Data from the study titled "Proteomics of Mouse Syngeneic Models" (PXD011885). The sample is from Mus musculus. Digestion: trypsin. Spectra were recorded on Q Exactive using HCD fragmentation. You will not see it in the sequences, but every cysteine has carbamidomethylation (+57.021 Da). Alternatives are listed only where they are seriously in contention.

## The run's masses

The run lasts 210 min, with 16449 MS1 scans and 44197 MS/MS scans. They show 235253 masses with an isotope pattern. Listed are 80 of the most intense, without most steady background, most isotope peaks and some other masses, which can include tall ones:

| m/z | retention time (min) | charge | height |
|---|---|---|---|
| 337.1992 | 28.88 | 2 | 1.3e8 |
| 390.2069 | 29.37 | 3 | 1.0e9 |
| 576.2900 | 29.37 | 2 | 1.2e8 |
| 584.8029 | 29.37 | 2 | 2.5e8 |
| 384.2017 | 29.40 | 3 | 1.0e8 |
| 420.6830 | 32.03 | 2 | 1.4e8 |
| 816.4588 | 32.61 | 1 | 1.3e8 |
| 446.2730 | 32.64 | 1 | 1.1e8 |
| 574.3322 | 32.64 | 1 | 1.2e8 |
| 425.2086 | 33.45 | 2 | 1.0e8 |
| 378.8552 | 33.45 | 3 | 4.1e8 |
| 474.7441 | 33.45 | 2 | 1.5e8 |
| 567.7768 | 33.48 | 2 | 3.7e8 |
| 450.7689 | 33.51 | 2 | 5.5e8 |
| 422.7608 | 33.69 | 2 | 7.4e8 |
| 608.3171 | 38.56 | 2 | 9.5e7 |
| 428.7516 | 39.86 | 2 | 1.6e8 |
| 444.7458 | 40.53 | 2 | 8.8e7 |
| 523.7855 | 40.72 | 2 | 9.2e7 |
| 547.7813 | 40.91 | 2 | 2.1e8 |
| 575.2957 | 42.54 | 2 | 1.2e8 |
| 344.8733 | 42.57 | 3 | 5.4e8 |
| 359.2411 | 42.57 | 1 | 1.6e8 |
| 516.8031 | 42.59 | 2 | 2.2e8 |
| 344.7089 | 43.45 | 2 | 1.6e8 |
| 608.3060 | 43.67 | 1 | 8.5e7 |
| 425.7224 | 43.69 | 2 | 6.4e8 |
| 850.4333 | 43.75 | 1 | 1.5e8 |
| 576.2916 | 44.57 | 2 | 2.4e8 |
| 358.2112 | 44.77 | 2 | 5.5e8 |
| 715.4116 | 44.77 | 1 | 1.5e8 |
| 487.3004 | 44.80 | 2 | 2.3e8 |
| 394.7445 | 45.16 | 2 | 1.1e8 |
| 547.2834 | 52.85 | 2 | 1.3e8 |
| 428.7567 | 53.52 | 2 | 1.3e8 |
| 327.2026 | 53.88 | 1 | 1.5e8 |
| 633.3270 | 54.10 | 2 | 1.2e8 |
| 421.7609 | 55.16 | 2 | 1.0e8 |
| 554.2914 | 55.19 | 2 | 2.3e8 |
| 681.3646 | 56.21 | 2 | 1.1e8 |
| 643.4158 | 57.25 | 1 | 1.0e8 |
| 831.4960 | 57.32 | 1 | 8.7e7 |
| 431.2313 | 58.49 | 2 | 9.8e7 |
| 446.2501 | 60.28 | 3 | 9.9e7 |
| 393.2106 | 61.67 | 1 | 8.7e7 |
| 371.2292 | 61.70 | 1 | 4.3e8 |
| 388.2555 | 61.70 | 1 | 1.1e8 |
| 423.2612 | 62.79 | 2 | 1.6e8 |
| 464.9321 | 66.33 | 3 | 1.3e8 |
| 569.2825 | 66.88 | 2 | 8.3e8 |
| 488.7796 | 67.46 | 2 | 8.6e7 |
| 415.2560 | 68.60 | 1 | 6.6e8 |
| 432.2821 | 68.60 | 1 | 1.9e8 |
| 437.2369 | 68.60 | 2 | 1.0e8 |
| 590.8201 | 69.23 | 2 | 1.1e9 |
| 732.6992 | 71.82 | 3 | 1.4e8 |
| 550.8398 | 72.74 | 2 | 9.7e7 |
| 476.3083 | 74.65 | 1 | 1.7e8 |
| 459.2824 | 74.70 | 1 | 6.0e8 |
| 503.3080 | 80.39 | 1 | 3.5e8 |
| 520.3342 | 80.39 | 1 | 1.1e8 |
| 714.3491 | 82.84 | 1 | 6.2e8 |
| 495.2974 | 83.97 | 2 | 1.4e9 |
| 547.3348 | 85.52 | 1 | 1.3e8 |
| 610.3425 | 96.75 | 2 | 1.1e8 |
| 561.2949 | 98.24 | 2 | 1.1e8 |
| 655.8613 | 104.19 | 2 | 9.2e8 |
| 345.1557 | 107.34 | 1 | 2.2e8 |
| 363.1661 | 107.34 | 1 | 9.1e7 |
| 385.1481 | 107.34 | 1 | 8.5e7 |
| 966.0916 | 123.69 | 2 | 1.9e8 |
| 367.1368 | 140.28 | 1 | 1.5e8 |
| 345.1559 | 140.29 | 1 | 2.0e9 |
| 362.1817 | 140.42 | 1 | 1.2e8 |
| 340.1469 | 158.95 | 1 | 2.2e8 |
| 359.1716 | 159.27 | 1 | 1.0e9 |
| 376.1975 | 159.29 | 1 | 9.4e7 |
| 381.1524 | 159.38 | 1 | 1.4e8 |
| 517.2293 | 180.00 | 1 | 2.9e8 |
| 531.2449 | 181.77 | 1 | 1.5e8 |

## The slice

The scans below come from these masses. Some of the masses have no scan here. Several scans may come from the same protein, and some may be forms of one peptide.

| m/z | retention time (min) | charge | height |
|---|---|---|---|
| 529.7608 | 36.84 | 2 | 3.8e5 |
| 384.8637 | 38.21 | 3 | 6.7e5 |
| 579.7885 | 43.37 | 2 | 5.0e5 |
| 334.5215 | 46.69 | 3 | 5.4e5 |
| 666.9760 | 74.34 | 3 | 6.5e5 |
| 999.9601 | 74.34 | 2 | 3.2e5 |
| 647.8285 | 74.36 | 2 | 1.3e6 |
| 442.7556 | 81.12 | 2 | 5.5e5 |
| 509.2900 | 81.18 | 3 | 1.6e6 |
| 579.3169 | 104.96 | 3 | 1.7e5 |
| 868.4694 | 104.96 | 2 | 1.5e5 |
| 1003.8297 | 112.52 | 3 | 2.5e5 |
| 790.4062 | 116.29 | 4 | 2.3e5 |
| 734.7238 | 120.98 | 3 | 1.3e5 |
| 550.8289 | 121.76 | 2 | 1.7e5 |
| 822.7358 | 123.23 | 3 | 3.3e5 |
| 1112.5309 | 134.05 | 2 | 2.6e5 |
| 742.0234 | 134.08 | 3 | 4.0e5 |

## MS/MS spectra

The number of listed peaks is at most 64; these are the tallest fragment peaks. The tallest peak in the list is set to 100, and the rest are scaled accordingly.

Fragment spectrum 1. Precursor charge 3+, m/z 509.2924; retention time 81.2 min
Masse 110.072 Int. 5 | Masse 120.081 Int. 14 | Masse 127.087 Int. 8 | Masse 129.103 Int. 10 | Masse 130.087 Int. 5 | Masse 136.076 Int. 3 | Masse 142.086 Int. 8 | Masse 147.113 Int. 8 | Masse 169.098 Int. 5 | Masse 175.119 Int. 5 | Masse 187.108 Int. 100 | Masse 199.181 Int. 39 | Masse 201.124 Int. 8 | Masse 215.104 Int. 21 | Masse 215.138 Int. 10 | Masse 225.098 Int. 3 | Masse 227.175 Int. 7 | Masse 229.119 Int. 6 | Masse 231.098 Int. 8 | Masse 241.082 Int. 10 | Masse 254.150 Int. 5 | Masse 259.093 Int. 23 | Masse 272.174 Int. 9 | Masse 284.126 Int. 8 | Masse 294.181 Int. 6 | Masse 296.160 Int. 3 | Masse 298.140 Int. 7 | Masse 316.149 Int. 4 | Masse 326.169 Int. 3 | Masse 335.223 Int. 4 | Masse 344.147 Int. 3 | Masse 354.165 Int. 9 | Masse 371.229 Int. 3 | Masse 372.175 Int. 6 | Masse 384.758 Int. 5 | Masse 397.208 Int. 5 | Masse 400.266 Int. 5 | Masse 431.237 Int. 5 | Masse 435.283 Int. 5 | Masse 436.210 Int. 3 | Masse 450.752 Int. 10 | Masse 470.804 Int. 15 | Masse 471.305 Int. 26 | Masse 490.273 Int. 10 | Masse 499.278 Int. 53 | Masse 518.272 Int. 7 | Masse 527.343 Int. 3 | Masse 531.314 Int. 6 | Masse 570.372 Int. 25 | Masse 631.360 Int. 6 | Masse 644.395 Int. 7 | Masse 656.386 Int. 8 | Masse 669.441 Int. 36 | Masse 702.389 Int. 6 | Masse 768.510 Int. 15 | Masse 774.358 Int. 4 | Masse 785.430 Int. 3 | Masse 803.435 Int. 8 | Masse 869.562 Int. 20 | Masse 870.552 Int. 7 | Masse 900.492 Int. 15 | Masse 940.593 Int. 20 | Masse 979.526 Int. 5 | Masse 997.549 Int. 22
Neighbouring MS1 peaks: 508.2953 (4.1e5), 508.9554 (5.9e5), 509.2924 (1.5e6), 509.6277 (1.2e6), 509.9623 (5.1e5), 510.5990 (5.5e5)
Candidate: DVEEIATVVVAKPR
Estimated probability: 0.99
What each peak is:
187.108  a2+
669.441  y6+
471.305  y4+
570.372  y5+
259.093  int. EE
215.104  b2+
869.562  y8+
940.593  y9+
768.510  y7+
470.804  y9++
241.082  int. EE-H2O
272.174  y2+
354.165  int. EEI-H2O
231.098  int. EE-CO
656.386  y12++
201.124  int. TV
229.119  int. VE
372.175  int. EEI
435.283  y8++
400.266  y3+
175.119  y1+
384.758  y7++
316.149  a3+
335.223  y6++
371.229  int. ATVV
527.343  y10++
344.147  b3+

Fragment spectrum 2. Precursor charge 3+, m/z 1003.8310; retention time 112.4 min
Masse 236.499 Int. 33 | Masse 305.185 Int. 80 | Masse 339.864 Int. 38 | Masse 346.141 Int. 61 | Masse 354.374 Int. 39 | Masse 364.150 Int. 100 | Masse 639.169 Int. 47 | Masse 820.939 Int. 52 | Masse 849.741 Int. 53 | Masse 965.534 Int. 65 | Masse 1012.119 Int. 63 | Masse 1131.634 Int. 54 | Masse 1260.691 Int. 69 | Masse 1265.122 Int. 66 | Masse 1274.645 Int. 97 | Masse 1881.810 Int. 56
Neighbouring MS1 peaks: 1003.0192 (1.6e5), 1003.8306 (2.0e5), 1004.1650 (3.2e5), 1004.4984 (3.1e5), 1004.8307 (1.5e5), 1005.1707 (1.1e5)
Candidate: EAYVSCQNQGADLLSIHSAAELAYITGK
Estimated probability: 0.60
Other candidates: something unlisted (0.40)
What each peak is:
364.150  b3+
305.185  y3+
1265.122  y24-H2O++
965.534  y9+
346.141  b3-H2O+

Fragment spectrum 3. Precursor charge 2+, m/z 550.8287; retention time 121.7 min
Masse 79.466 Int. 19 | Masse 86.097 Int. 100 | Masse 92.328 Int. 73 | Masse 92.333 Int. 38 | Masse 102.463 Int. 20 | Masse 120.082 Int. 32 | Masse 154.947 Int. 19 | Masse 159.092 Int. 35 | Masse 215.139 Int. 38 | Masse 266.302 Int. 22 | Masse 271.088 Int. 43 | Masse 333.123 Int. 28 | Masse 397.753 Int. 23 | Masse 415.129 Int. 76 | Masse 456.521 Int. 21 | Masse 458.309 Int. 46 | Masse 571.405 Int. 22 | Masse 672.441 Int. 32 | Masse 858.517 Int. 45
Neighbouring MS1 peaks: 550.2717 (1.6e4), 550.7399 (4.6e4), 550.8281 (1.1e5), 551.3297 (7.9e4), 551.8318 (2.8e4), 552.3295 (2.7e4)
Candidate: ELWTILLGR
Estimated probability: 0.90
What each peak is:
86.097  imm(L/I)
458.309  y4+
858.517  y7+
215.139  a2+
159.092  imm(W)
672.441  y6+

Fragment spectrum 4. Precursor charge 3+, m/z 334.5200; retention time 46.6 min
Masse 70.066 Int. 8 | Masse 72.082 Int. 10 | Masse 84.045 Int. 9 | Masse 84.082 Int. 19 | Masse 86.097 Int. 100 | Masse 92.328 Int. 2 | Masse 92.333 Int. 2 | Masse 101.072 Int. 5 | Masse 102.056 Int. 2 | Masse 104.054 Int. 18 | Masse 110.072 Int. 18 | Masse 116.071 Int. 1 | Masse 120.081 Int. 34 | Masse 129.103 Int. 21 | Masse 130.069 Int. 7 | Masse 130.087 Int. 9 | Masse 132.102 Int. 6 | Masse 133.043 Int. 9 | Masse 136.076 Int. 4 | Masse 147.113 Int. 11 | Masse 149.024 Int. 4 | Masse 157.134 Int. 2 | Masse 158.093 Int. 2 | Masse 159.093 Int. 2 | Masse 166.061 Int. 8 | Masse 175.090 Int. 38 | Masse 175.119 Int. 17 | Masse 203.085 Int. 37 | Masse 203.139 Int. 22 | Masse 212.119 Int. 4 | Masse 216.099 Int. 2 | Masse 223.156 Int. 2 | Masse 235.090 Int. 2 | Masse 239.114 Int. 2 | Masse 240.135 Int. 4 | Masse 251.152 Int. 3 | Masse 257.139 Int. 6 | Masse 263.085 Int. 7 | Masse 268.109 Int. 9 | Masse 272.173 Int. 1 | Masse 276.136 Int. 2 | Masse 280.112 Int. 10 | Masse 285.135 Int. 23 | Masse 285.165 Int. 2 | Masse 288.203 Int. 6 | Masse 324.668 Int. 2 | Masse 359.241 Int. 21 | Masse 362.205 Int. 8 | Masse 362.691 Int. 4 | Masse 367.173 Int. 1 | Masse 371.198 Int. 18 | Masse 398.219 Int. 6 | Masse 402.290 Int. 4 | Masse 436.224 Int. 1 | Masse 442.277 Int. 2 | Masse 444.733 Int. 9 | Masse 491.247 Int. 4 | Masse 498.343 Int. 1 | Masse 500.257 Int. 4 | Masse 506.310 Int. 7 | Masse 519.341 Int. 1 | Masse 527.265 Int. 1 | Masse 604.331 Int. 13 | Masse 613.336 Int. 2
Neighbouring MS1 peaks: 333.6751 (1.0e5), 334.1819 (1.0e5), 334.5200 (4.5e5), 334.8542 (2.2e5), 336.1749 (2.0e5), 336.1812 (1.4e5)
Candidate: LFHLESQK
Estimated probability: 0.99
What each peak is:
86.097  imm(L/I)
120.081  imm(F)
129.103  y1-H2O+
84.082  imm(K-NH3)
110.072  imm(H)
371.198  y6++
604.331  y5+
147.113  y1+
444.733  y7++
84.045  imm(E-H2O)
130.087  y1-NH3+
362.205  y3+
398.219  b3+
101.072  imm(Q)
491.247  y4+
102.056  imm(E)
527.265  int. FHLE
436.224  y7-NH3++

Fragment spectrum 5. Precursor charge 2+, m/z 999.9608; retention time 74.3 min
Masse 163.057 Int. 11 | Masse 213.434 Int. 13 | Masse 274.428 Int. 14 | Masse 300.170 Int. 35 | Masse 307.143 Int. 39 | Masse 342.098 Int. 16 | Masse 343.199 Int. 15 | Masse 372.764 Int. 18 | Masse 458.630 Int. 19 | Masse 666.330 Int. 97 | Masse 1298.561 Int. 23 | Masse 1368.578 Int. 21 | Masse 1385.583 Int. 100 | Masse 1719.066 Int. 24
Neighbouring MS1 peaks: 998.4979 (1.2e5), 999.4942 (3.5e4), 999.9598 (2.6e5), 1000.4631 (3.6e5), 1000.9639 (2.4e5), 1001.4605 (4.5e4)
Candidate: LWQSVSCESQQPYVCK
Estimated probability: 0.90
What each peak is:
1385.583  y11+
666.330  y5+
307.143  y2+
300.170  b2+
1298.561  y10+

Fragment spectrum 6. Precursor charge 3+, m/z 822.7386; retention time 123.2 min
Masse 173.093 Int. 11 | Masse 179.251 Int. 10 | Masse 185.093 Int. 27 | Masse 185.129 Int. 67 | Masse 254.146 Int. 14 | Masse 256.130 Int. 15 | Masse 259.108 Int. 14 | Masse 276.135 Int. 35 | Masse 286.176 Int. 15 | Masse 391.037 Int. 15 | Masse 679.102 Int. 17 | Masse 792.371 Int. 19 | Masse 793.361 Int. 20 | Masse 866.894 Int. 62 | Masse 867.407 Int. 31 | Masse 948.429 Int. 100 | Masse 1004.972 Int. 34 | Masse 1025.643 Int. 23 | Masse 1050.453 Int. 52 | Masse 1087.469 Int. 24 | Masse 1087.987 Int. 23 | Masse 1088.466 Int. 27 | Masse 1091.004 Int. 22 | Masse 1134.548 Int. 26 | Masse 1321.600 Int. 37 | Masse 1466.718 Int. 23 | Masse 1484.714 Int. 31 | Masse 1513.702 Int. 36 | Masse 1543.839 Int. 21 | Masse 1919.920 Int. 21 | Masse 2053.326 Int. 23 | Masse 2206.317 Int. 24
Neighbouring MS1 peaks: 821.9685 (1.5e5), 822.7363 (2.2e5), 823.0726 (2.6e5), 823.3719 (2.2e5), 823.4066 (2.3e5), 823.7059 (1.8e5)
Candidate: LATTALYFTYSALEEEMDRNK
Estimated probability: 0.90
What each peak is:
948.429  y15++
185.129  b2+
866.894  y14++
1050.453  y8+
1321.600  y11+
1004.972  y16++
1091.004  y18++
793.361  y13++
792.371  y6+
286.176  b3+
173.093  int. AT

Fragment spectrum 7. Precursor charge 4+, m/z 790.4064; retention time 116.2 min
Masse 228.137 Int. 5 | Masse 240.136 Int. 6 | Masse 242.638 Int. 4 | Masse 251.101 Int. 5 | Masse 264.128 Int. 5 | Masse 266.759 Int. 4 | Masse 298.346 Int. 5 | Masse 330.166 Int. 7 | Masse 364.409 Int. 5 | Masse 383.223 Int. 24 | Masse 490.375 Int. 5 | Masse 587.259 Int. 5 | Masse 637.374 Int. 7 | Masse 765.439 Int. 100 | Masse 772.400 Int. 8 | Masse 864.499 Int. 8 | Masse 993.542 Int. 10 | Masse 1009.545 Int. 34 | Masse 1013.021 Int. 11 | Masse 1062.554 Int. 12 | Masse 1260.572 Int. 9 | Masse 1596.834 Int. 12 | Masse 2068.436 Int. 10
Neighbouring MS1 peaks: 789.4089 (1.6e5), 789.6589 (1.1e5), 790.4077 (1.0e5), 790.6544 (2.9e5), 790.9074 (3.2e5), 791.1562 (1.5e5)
Candidate: TVESYVQEVVGQDKPVFMEEVPLAHTAR
Estimated probability: 0.90
What each peak is:
765.439  y7+
383.223  y7++
1596.834  y14+
1062.554  y19++
1013.021  y18++
993.542  y9+
864.499  y8+
330.166  b3+
228.137  int. VQ
242.638  y4++

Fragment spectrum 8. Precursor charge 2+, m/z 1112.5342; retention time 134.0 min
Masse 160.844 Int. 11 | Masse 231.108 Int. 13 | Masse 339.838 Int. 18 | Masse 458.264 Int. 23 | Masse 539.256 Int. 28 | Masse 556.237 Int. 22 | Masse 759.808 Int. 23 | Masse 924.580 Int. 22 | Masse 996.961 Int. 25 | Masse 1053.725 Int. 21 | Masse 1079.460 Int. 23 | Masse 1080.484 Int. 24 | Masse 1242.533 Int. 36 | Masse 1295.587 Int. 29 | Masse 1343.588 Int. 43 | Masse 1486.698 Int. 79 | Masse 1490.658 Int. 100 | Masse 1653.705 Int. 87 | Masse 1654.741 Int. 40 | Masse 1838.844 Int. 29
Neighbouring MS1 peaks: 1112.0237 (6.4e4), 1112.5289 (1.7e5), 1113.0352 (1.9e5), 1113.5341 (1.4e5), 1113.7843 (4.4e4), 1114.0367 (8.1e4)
Candidate: LATTALYFTYSALEEEMDR
Estimated probability: 0.90
What each peak is:
1490.658  y12+
1653.705  y13+
1343.588  y11+
1242.533  y10+
458.264  b5+
1079.460  y9+

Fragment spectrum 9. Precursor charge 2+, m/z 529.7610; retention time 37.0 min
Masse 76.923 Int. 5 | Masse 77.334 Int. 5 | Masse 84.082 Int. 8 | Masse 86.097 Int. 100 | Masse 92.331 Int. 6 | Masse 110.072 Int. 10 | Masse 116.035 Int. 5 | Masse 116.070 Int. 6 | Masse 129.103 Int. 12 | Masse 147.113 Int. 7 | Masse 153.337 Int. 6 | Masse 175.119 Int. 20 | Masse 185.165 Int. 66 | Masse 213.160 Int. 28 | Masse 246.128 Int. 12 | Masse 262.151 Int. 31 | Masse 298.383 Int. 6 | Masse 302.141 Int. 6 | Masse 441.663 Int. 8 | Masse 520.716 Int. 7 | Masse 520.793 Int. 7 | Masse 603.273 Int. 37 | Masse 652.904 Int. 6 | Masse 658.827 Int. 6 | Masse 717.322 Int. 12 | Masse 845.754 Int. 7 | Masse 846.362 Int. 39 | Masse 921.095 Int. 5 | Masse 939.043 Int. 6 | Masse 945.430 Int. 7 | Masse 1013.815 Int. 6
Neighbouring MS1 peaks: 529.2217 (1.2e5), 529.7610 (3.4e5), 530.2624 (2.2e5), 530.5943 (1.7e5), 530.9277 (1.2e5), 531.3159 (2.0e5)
Candidate: IVENPEDSR
Estimated probability: 0.99
What each peak is:
86.097  imm(L/I)
185.165  a2+
846.362  y7+
603.273  y5+
262.151  y2+
213.160  b2+
175.119  y1+
717.322  y6+
945.430  y8+
302.141  y5++

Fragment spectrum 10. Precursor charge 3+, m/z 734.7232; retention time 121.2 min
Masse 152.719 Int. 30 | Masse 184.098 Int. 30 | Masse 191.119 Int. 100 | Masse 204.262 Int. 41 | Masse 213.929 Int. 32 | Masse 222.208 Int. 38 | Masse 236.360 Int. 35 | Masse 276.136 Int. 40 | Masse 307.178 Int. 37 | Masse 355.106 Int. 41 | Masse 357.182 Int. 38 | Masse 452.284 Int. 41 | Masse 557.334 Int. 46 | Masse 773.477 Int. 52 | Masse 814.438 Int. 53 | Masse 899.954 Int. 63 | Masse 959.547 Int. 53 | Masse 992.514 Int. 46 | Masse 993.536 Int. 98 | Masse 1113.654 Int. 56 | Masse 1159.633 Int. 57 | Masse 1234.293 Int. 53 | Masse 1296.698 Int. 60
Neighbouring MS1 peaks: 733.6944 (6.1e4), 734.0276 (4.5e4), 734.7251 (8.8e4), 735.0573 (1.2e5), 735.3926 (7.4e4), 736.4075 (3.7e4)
Candidate: AFGADLISMHSLADVEVVVTK
Estimated probability: 0.90
What each peak is:
191.119  a2+
1296.698  y12+
814.438  y15++
959.547  y9+
773.477  y7+
992.514  y19++
276.136  b3+

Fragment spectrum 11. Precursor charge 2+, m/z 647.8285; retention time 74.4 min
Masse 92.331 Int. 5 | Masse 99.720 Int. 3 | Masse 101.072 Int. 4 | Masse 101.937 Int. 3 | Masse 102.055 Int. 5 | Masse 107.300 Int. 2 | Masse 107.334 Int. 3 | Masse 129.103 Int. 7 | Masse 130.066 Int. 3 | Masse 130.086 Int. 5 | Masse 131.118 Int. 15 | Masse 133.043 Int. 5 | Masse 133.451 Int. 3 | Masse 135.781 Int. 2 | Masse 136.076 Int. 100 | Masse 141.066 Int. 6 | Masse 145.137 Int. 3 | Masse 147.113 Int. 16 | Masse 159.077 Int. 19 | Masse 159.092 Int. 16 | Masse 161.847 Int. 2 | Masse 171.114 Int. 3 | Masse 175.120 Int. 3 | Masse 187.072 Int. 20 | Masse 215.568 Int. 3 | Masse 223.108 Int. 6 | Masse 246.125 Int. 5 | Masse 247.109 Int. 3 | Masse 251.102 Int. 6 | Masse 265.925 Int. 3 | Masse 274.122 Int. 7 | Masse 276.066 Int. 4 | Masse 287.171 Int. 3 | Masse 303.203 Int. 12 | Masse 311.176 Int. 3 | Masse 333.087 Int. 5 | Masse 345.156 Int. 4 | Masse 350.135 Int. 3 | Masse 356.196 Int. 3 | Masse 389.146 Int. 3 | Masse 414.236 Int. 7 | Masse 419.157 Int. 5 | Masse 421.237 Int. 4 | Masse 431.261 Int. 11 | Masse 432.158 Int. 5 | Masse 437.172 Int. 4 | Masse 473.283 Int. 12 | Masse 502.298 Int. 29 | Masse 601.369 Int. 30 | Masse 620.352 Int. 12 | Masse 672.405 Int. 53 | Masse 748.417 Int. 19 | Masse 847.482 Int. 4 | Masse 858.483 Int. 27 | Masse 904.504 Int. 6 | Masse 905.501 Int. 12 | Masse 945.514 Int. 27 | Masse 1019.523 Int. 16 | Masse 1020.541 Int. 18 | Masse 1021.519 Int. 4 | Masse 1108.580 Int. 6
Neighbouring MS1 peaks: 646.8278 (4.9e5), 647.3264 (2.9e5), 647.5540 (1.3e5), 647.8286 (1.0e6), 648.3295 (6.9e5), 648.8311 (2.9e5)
Candidate: GEYSWAVAQGVK
Estimated probability: 0.99
What each peak is:
136.076  imm(Y)
672.405  y7+
601.369  y6+
502.298  y5+
945.514  y9+
858.483  y8+
187.072  b2+
159.077  a2+
159.092  imm(W)
147.113  y1+
303.203  y3+
431.261  y4+
129.103  y1-H2O+
414.236  y4-NH3+
251.102  int. YS
223.108  int. YS-CO
1108.580  y10+
102.055  imm(E)
419.157  b4-H2O+
130.086  y1-NH3+
437.172  b4+
101.072  imm(Q)
421.237  y8-NH3++
345.156  int. SWA
171.114  int. AV
350.135  b3+
356.196  int. VAQG
Likely co-fragmented peptide: ICDGVQFGAGIR (2+, m/z 646.83): y1+ 175.120, b2+ 274.122, y5+ 473.283, y6+ 620.352, y8+ 847.482, y9+ 904.504, y10+ 1019.523

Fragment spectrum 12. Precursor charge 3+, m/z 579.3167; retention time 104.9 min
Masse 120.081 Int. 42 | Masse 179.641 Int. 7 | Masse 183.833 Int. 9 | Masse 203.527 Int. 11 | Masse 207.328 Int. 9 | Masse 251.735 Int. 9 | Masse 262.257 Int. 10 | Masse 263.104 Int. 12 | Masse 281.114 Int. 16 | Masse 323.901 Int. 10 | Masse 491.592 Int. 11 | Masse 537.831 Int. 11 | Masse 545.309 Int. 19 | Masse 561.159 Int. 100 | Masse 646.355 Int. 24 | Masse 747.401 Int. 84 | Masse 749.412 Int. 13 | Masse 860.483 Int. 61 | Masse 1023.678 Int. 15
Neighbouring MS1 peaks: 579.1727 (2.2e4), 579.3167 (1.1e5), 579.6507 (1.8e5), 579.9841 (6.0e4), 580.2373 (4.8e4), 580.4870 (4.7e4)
Candidate: FDVATQTLLTTEQLR
Estimated probability: 0.90
What each peak is:
747.401  y6+
860.483  y7+
120.081  imm(F)
646.355  y5+
545.309  y4+
263.104  b2+

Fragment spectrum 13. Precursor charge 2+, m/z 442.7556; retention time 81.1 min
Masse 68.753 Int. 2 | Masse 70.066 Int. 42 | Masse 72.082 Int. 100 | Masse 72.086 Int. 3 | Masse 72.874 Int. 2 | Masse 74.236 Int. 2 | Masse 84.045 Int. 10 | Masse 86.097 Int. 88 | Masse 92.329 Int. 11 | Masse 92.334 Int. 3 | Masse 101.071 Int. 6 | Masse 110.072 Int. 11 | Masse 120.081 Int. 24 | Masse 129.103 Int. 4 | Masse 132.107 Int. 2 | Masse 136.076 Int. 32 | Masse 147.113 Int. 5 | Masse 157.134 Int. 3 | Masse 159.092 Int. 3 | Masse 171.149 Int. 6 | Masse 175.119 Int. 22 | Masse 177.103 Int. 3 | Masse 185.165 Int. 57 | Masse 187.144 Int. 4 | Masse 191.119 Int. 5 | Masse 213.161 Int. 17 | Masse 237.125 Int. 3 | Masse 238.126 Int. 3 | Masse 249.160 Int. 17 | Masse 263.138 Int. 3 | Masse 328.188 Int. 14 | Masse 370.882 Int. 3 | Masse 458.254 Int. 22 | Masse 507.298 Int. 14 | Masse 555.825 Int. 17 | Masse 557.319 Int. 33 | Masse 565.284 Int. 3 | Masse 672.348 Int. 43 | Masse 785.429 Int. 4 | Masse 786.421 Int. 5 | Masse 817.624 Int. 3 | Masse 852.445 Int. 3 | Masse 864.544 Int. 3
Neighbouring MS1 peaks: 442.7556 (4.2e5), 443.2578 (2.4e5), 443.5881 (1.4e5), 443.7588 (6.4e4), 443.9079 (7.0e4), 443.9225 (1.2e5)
Candidate: VLDVPWR
Estimated probability: 0.99
What each peak is:
72.082  imm(V)
86.097  imm(L/I)
185.165  a2+
672.348  y5+
70.066  imm(P)
557.319  y4+
458.254  y3+
175.119  y1+
213.161  b2+
328.188  b3+
785.429  y6+
159.092  imm(W)

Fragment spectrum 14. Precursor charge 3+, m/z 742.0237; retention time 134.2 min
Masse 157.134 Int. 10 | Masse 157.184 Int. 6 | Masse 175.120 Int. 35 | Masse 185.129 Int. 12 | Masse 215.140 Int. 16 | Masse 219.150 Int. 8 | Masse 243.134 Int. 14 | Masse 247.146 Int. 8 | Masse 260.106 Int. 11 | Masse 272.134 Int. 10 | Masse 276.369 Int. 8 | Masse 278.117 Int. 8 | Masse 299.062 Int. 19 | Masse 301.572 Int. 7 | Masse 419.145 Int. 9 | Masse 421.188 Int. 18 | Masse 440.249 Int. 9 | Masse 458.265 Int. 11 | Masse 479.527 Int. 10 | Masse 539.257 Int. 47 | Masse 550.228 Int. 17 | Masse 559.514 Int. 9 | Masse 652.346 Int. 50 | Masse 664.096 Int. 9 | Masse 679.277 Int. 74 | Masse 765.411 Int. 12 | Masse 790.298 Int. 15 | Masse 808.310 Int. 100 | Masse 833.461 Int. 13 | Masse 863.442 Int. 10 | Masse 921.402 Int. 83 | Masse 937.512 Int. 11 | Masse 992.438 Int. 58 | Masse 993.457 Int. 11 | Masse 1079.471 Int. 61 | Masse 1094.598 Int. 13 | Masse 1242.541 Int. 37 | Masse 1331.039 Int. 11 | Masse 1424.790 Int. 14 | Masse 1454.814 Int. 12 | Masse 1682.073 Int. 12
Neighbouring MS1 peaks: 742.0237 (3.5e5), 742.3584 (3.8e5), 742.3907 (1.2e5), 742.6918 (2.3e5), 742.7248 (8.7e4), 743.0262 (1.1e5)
The same neutral mass as scan 8, in a different charge state and at about the same time. The peaks in common include scan 8's b5+, y9+ and y10+.
Candidate: LATTALYFTYSALEEEMDR
Estimated probability: 0.99
What each peak is:
808.310  y6+
921.402  y7+
679.277  y5+
1079.471  y9+
992.438  y8+
1242.541  y10+
175.120  y1+
421.188  y3+
550.228  y4+
215.140  int. LE-CO
790.298  y6-H2O+
243.134  int. LE
185.129  b2+
458.265  b5+
157.134  a2+
272.134  y2-H2O+
440.249  b5-H2O+

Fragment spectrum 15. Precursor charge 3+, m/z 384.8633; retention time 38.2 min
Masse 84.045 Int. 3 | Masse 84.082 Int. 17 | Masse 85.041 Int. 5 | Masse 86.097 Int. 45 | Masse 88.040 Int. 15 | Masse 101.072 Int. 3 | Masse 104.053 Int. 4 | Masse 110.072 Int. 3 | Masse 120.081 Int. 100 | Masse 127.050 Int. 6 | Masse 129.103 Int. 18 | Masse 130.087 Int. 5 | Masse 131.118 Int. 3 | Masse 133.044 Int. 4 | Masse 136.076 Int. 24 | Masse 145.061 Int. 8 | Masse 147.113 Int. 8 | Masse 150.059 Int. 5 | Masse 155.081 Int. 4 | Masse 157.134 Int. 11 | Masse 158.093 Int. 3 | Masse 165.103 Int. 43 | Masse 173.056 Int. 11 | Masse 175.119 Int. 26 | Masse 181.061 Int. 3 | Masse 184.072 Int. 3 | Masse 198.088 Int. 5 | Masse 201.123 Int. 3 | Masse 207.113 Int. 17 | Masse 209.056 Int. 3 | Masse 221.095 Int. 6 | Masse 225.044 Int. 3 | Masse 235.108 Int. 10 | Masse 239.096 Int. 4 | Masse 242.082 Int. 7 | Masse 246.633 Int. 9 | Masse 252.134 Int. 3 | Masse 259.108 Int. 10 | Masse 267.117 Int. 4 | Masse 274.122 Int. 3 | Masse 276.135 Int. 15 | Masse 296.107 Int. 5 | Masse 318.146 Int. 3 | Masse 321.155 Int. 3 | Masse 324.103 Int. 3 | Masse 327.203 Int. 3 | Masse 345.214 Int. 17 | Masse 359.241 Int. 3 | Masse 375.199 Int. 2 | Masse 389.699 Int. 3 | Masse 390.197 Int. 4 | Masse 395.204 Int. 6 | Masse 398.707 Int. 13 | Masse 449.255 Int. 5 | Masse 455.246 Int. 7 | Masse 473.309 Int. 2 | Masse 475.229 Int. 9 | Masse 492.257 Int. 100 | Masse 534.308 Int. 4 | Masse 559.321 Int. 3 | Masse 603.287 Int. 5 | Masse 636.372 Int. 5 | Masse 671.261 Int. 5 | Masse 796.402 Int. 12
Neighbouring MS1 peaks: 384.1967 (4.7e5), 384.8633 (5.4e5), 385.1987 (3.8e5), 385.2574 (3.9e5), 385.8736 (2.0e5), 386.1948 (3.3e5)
Candidate: DGAICYKPTK
Estimated probability: 0.99
What each peak is:
86.097  imm(L/I)
136.076  imm(Y)
129.103  y1-H2O+
84.082  imm(K-NH3)
345.214  y3+
88.040  a1+
398.707  y6++
796.402  y6+
173.056  b2+
145.061  a2+
147.113  y1+
455.246  y7++
130.087  y1-NH3+
636.372  y5+
133.044  imm(C(cam))
327.203  y3-H2O+
389.699  y6-H2O++
473.309  y4+

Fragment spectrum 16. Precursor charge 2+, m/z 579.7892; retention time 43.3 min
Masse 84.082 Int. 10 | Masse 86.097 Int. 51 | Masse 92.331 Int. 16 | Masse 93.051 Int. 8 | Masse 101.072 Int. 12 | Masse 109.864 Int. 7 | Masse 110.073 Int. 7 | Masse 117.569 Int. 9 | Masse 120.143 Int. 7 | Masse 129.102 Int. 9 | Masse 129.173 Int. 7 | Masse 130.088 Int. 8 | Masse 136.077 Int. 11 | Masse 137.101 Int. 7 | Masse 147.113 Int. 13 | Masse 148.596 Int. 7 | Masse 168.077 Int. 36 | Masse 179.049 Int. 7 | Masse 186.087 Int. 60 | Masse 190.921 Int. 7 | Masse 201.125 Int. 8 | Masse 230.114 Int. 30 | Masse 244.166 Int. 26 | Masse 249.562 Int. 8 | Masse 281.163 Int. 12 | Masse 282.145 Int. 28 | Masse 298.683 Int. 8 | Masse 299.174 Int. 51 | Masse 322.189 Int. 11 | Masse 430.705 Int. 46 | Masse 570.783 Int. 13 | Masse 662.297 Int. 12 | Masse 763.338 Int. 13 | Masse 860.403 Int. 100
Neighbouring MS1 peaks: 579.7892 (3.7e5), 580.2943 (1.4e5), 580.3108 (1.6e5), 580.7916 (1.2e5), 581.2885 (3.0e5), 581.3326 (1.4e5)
Candidate: QGIPTTDDSPK
Estimated probability: 0.99
What each peak is:
860.403  y8+
186.087  b2+
86.097  imm(L/I)
299.174  b3+
430.705  y8++
168.077  b2-H2O+
282.145  b3-NH3+
244.166  y2+
570.783  precursor-H2O++
147.113  y1+
662.297  y6+
101.072  a1+
281.163  b3-H2O+
84.082  imm(K-NH3)
129.102  y1-H2O+
130.088  y1-NH3+

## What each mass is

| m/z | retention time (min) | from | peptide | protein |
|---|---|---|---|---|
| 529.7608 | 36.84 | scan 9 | IVENPEDSR | Mrps15 |
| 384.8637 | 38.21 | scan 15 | DGAICYKPTK | Ly75 |
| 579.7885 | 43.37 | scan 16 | QGIPTTDDSPK | Aars2 |
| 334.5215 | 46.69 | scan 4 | LFHLESQK | Ly75 |
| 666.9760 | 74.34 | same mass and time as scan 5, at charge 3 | LWQSVSCESQQPYVCK | Ly75 |
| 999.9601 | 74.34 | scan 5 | LWQSVSCESQQPYVCK | Ly75 |
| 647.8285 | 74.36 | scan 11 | GEYSWAVAQGVK | Ly75 |
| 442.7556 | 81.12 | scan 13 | VLDVPWR | Ly75 |
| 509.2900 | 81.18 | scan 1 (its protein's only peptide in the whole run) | DVEEIATVVVAKPR | Llph (rests on one peptide) |
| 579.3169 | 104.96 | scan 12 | FDVATQTLLTTEQLR | Aars2 |
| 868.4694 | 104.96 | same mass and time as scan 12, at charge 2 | FDVATQTLLTTEQLR | Aars2 |
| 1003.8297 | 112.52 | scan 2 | EAYVSCQNQGADLLSIHSAAELAYITGK (uncertain) | Ly75, if the peptide is right |
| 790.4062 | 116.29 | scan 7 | TVESYVQEVVGQDKPVFMEEVPLAHTAR | Aars2 |
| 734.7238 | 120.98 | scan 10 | AFGADLISMHSLADVEVVVTK | Ly75 |
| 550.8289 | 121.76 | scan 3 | ELWTILLGR | Nup188 |
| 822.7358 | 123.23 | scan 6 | LATTALYFTYSALEEEMDRNK | Hmox2 |
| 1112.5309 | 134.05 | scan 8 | LATTALYFTYSALEEEMDR | Hmox2 |
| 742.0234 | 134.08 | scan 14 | LATTALYFTYSALEEEMDR | Hmox2 |

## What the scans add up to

- Scans 4, 5, 10, 11, 13 and 15: 6 peptides of Lymphocyte antigen 75 (Ly75, Q60767). These scans cover residues 75-82, 326-341, 391-411, 567-578, 757-763 and 1508-1517 of its 1723 residues. Scan 2 may belong here too.
- Scans 6, 8 and 14: 2 peptides of Heme oxygenase 2 (Hmox2, O70252). These scans cover residues 68-88 of its 315 residues.
- Scans 7, 12 and 16: 3 peptides of Alanine--tRNA ligase, mitochondrial (Aars2, Q14CH7). These scans cover residues 500-510 and 659-701 of its 980 residues.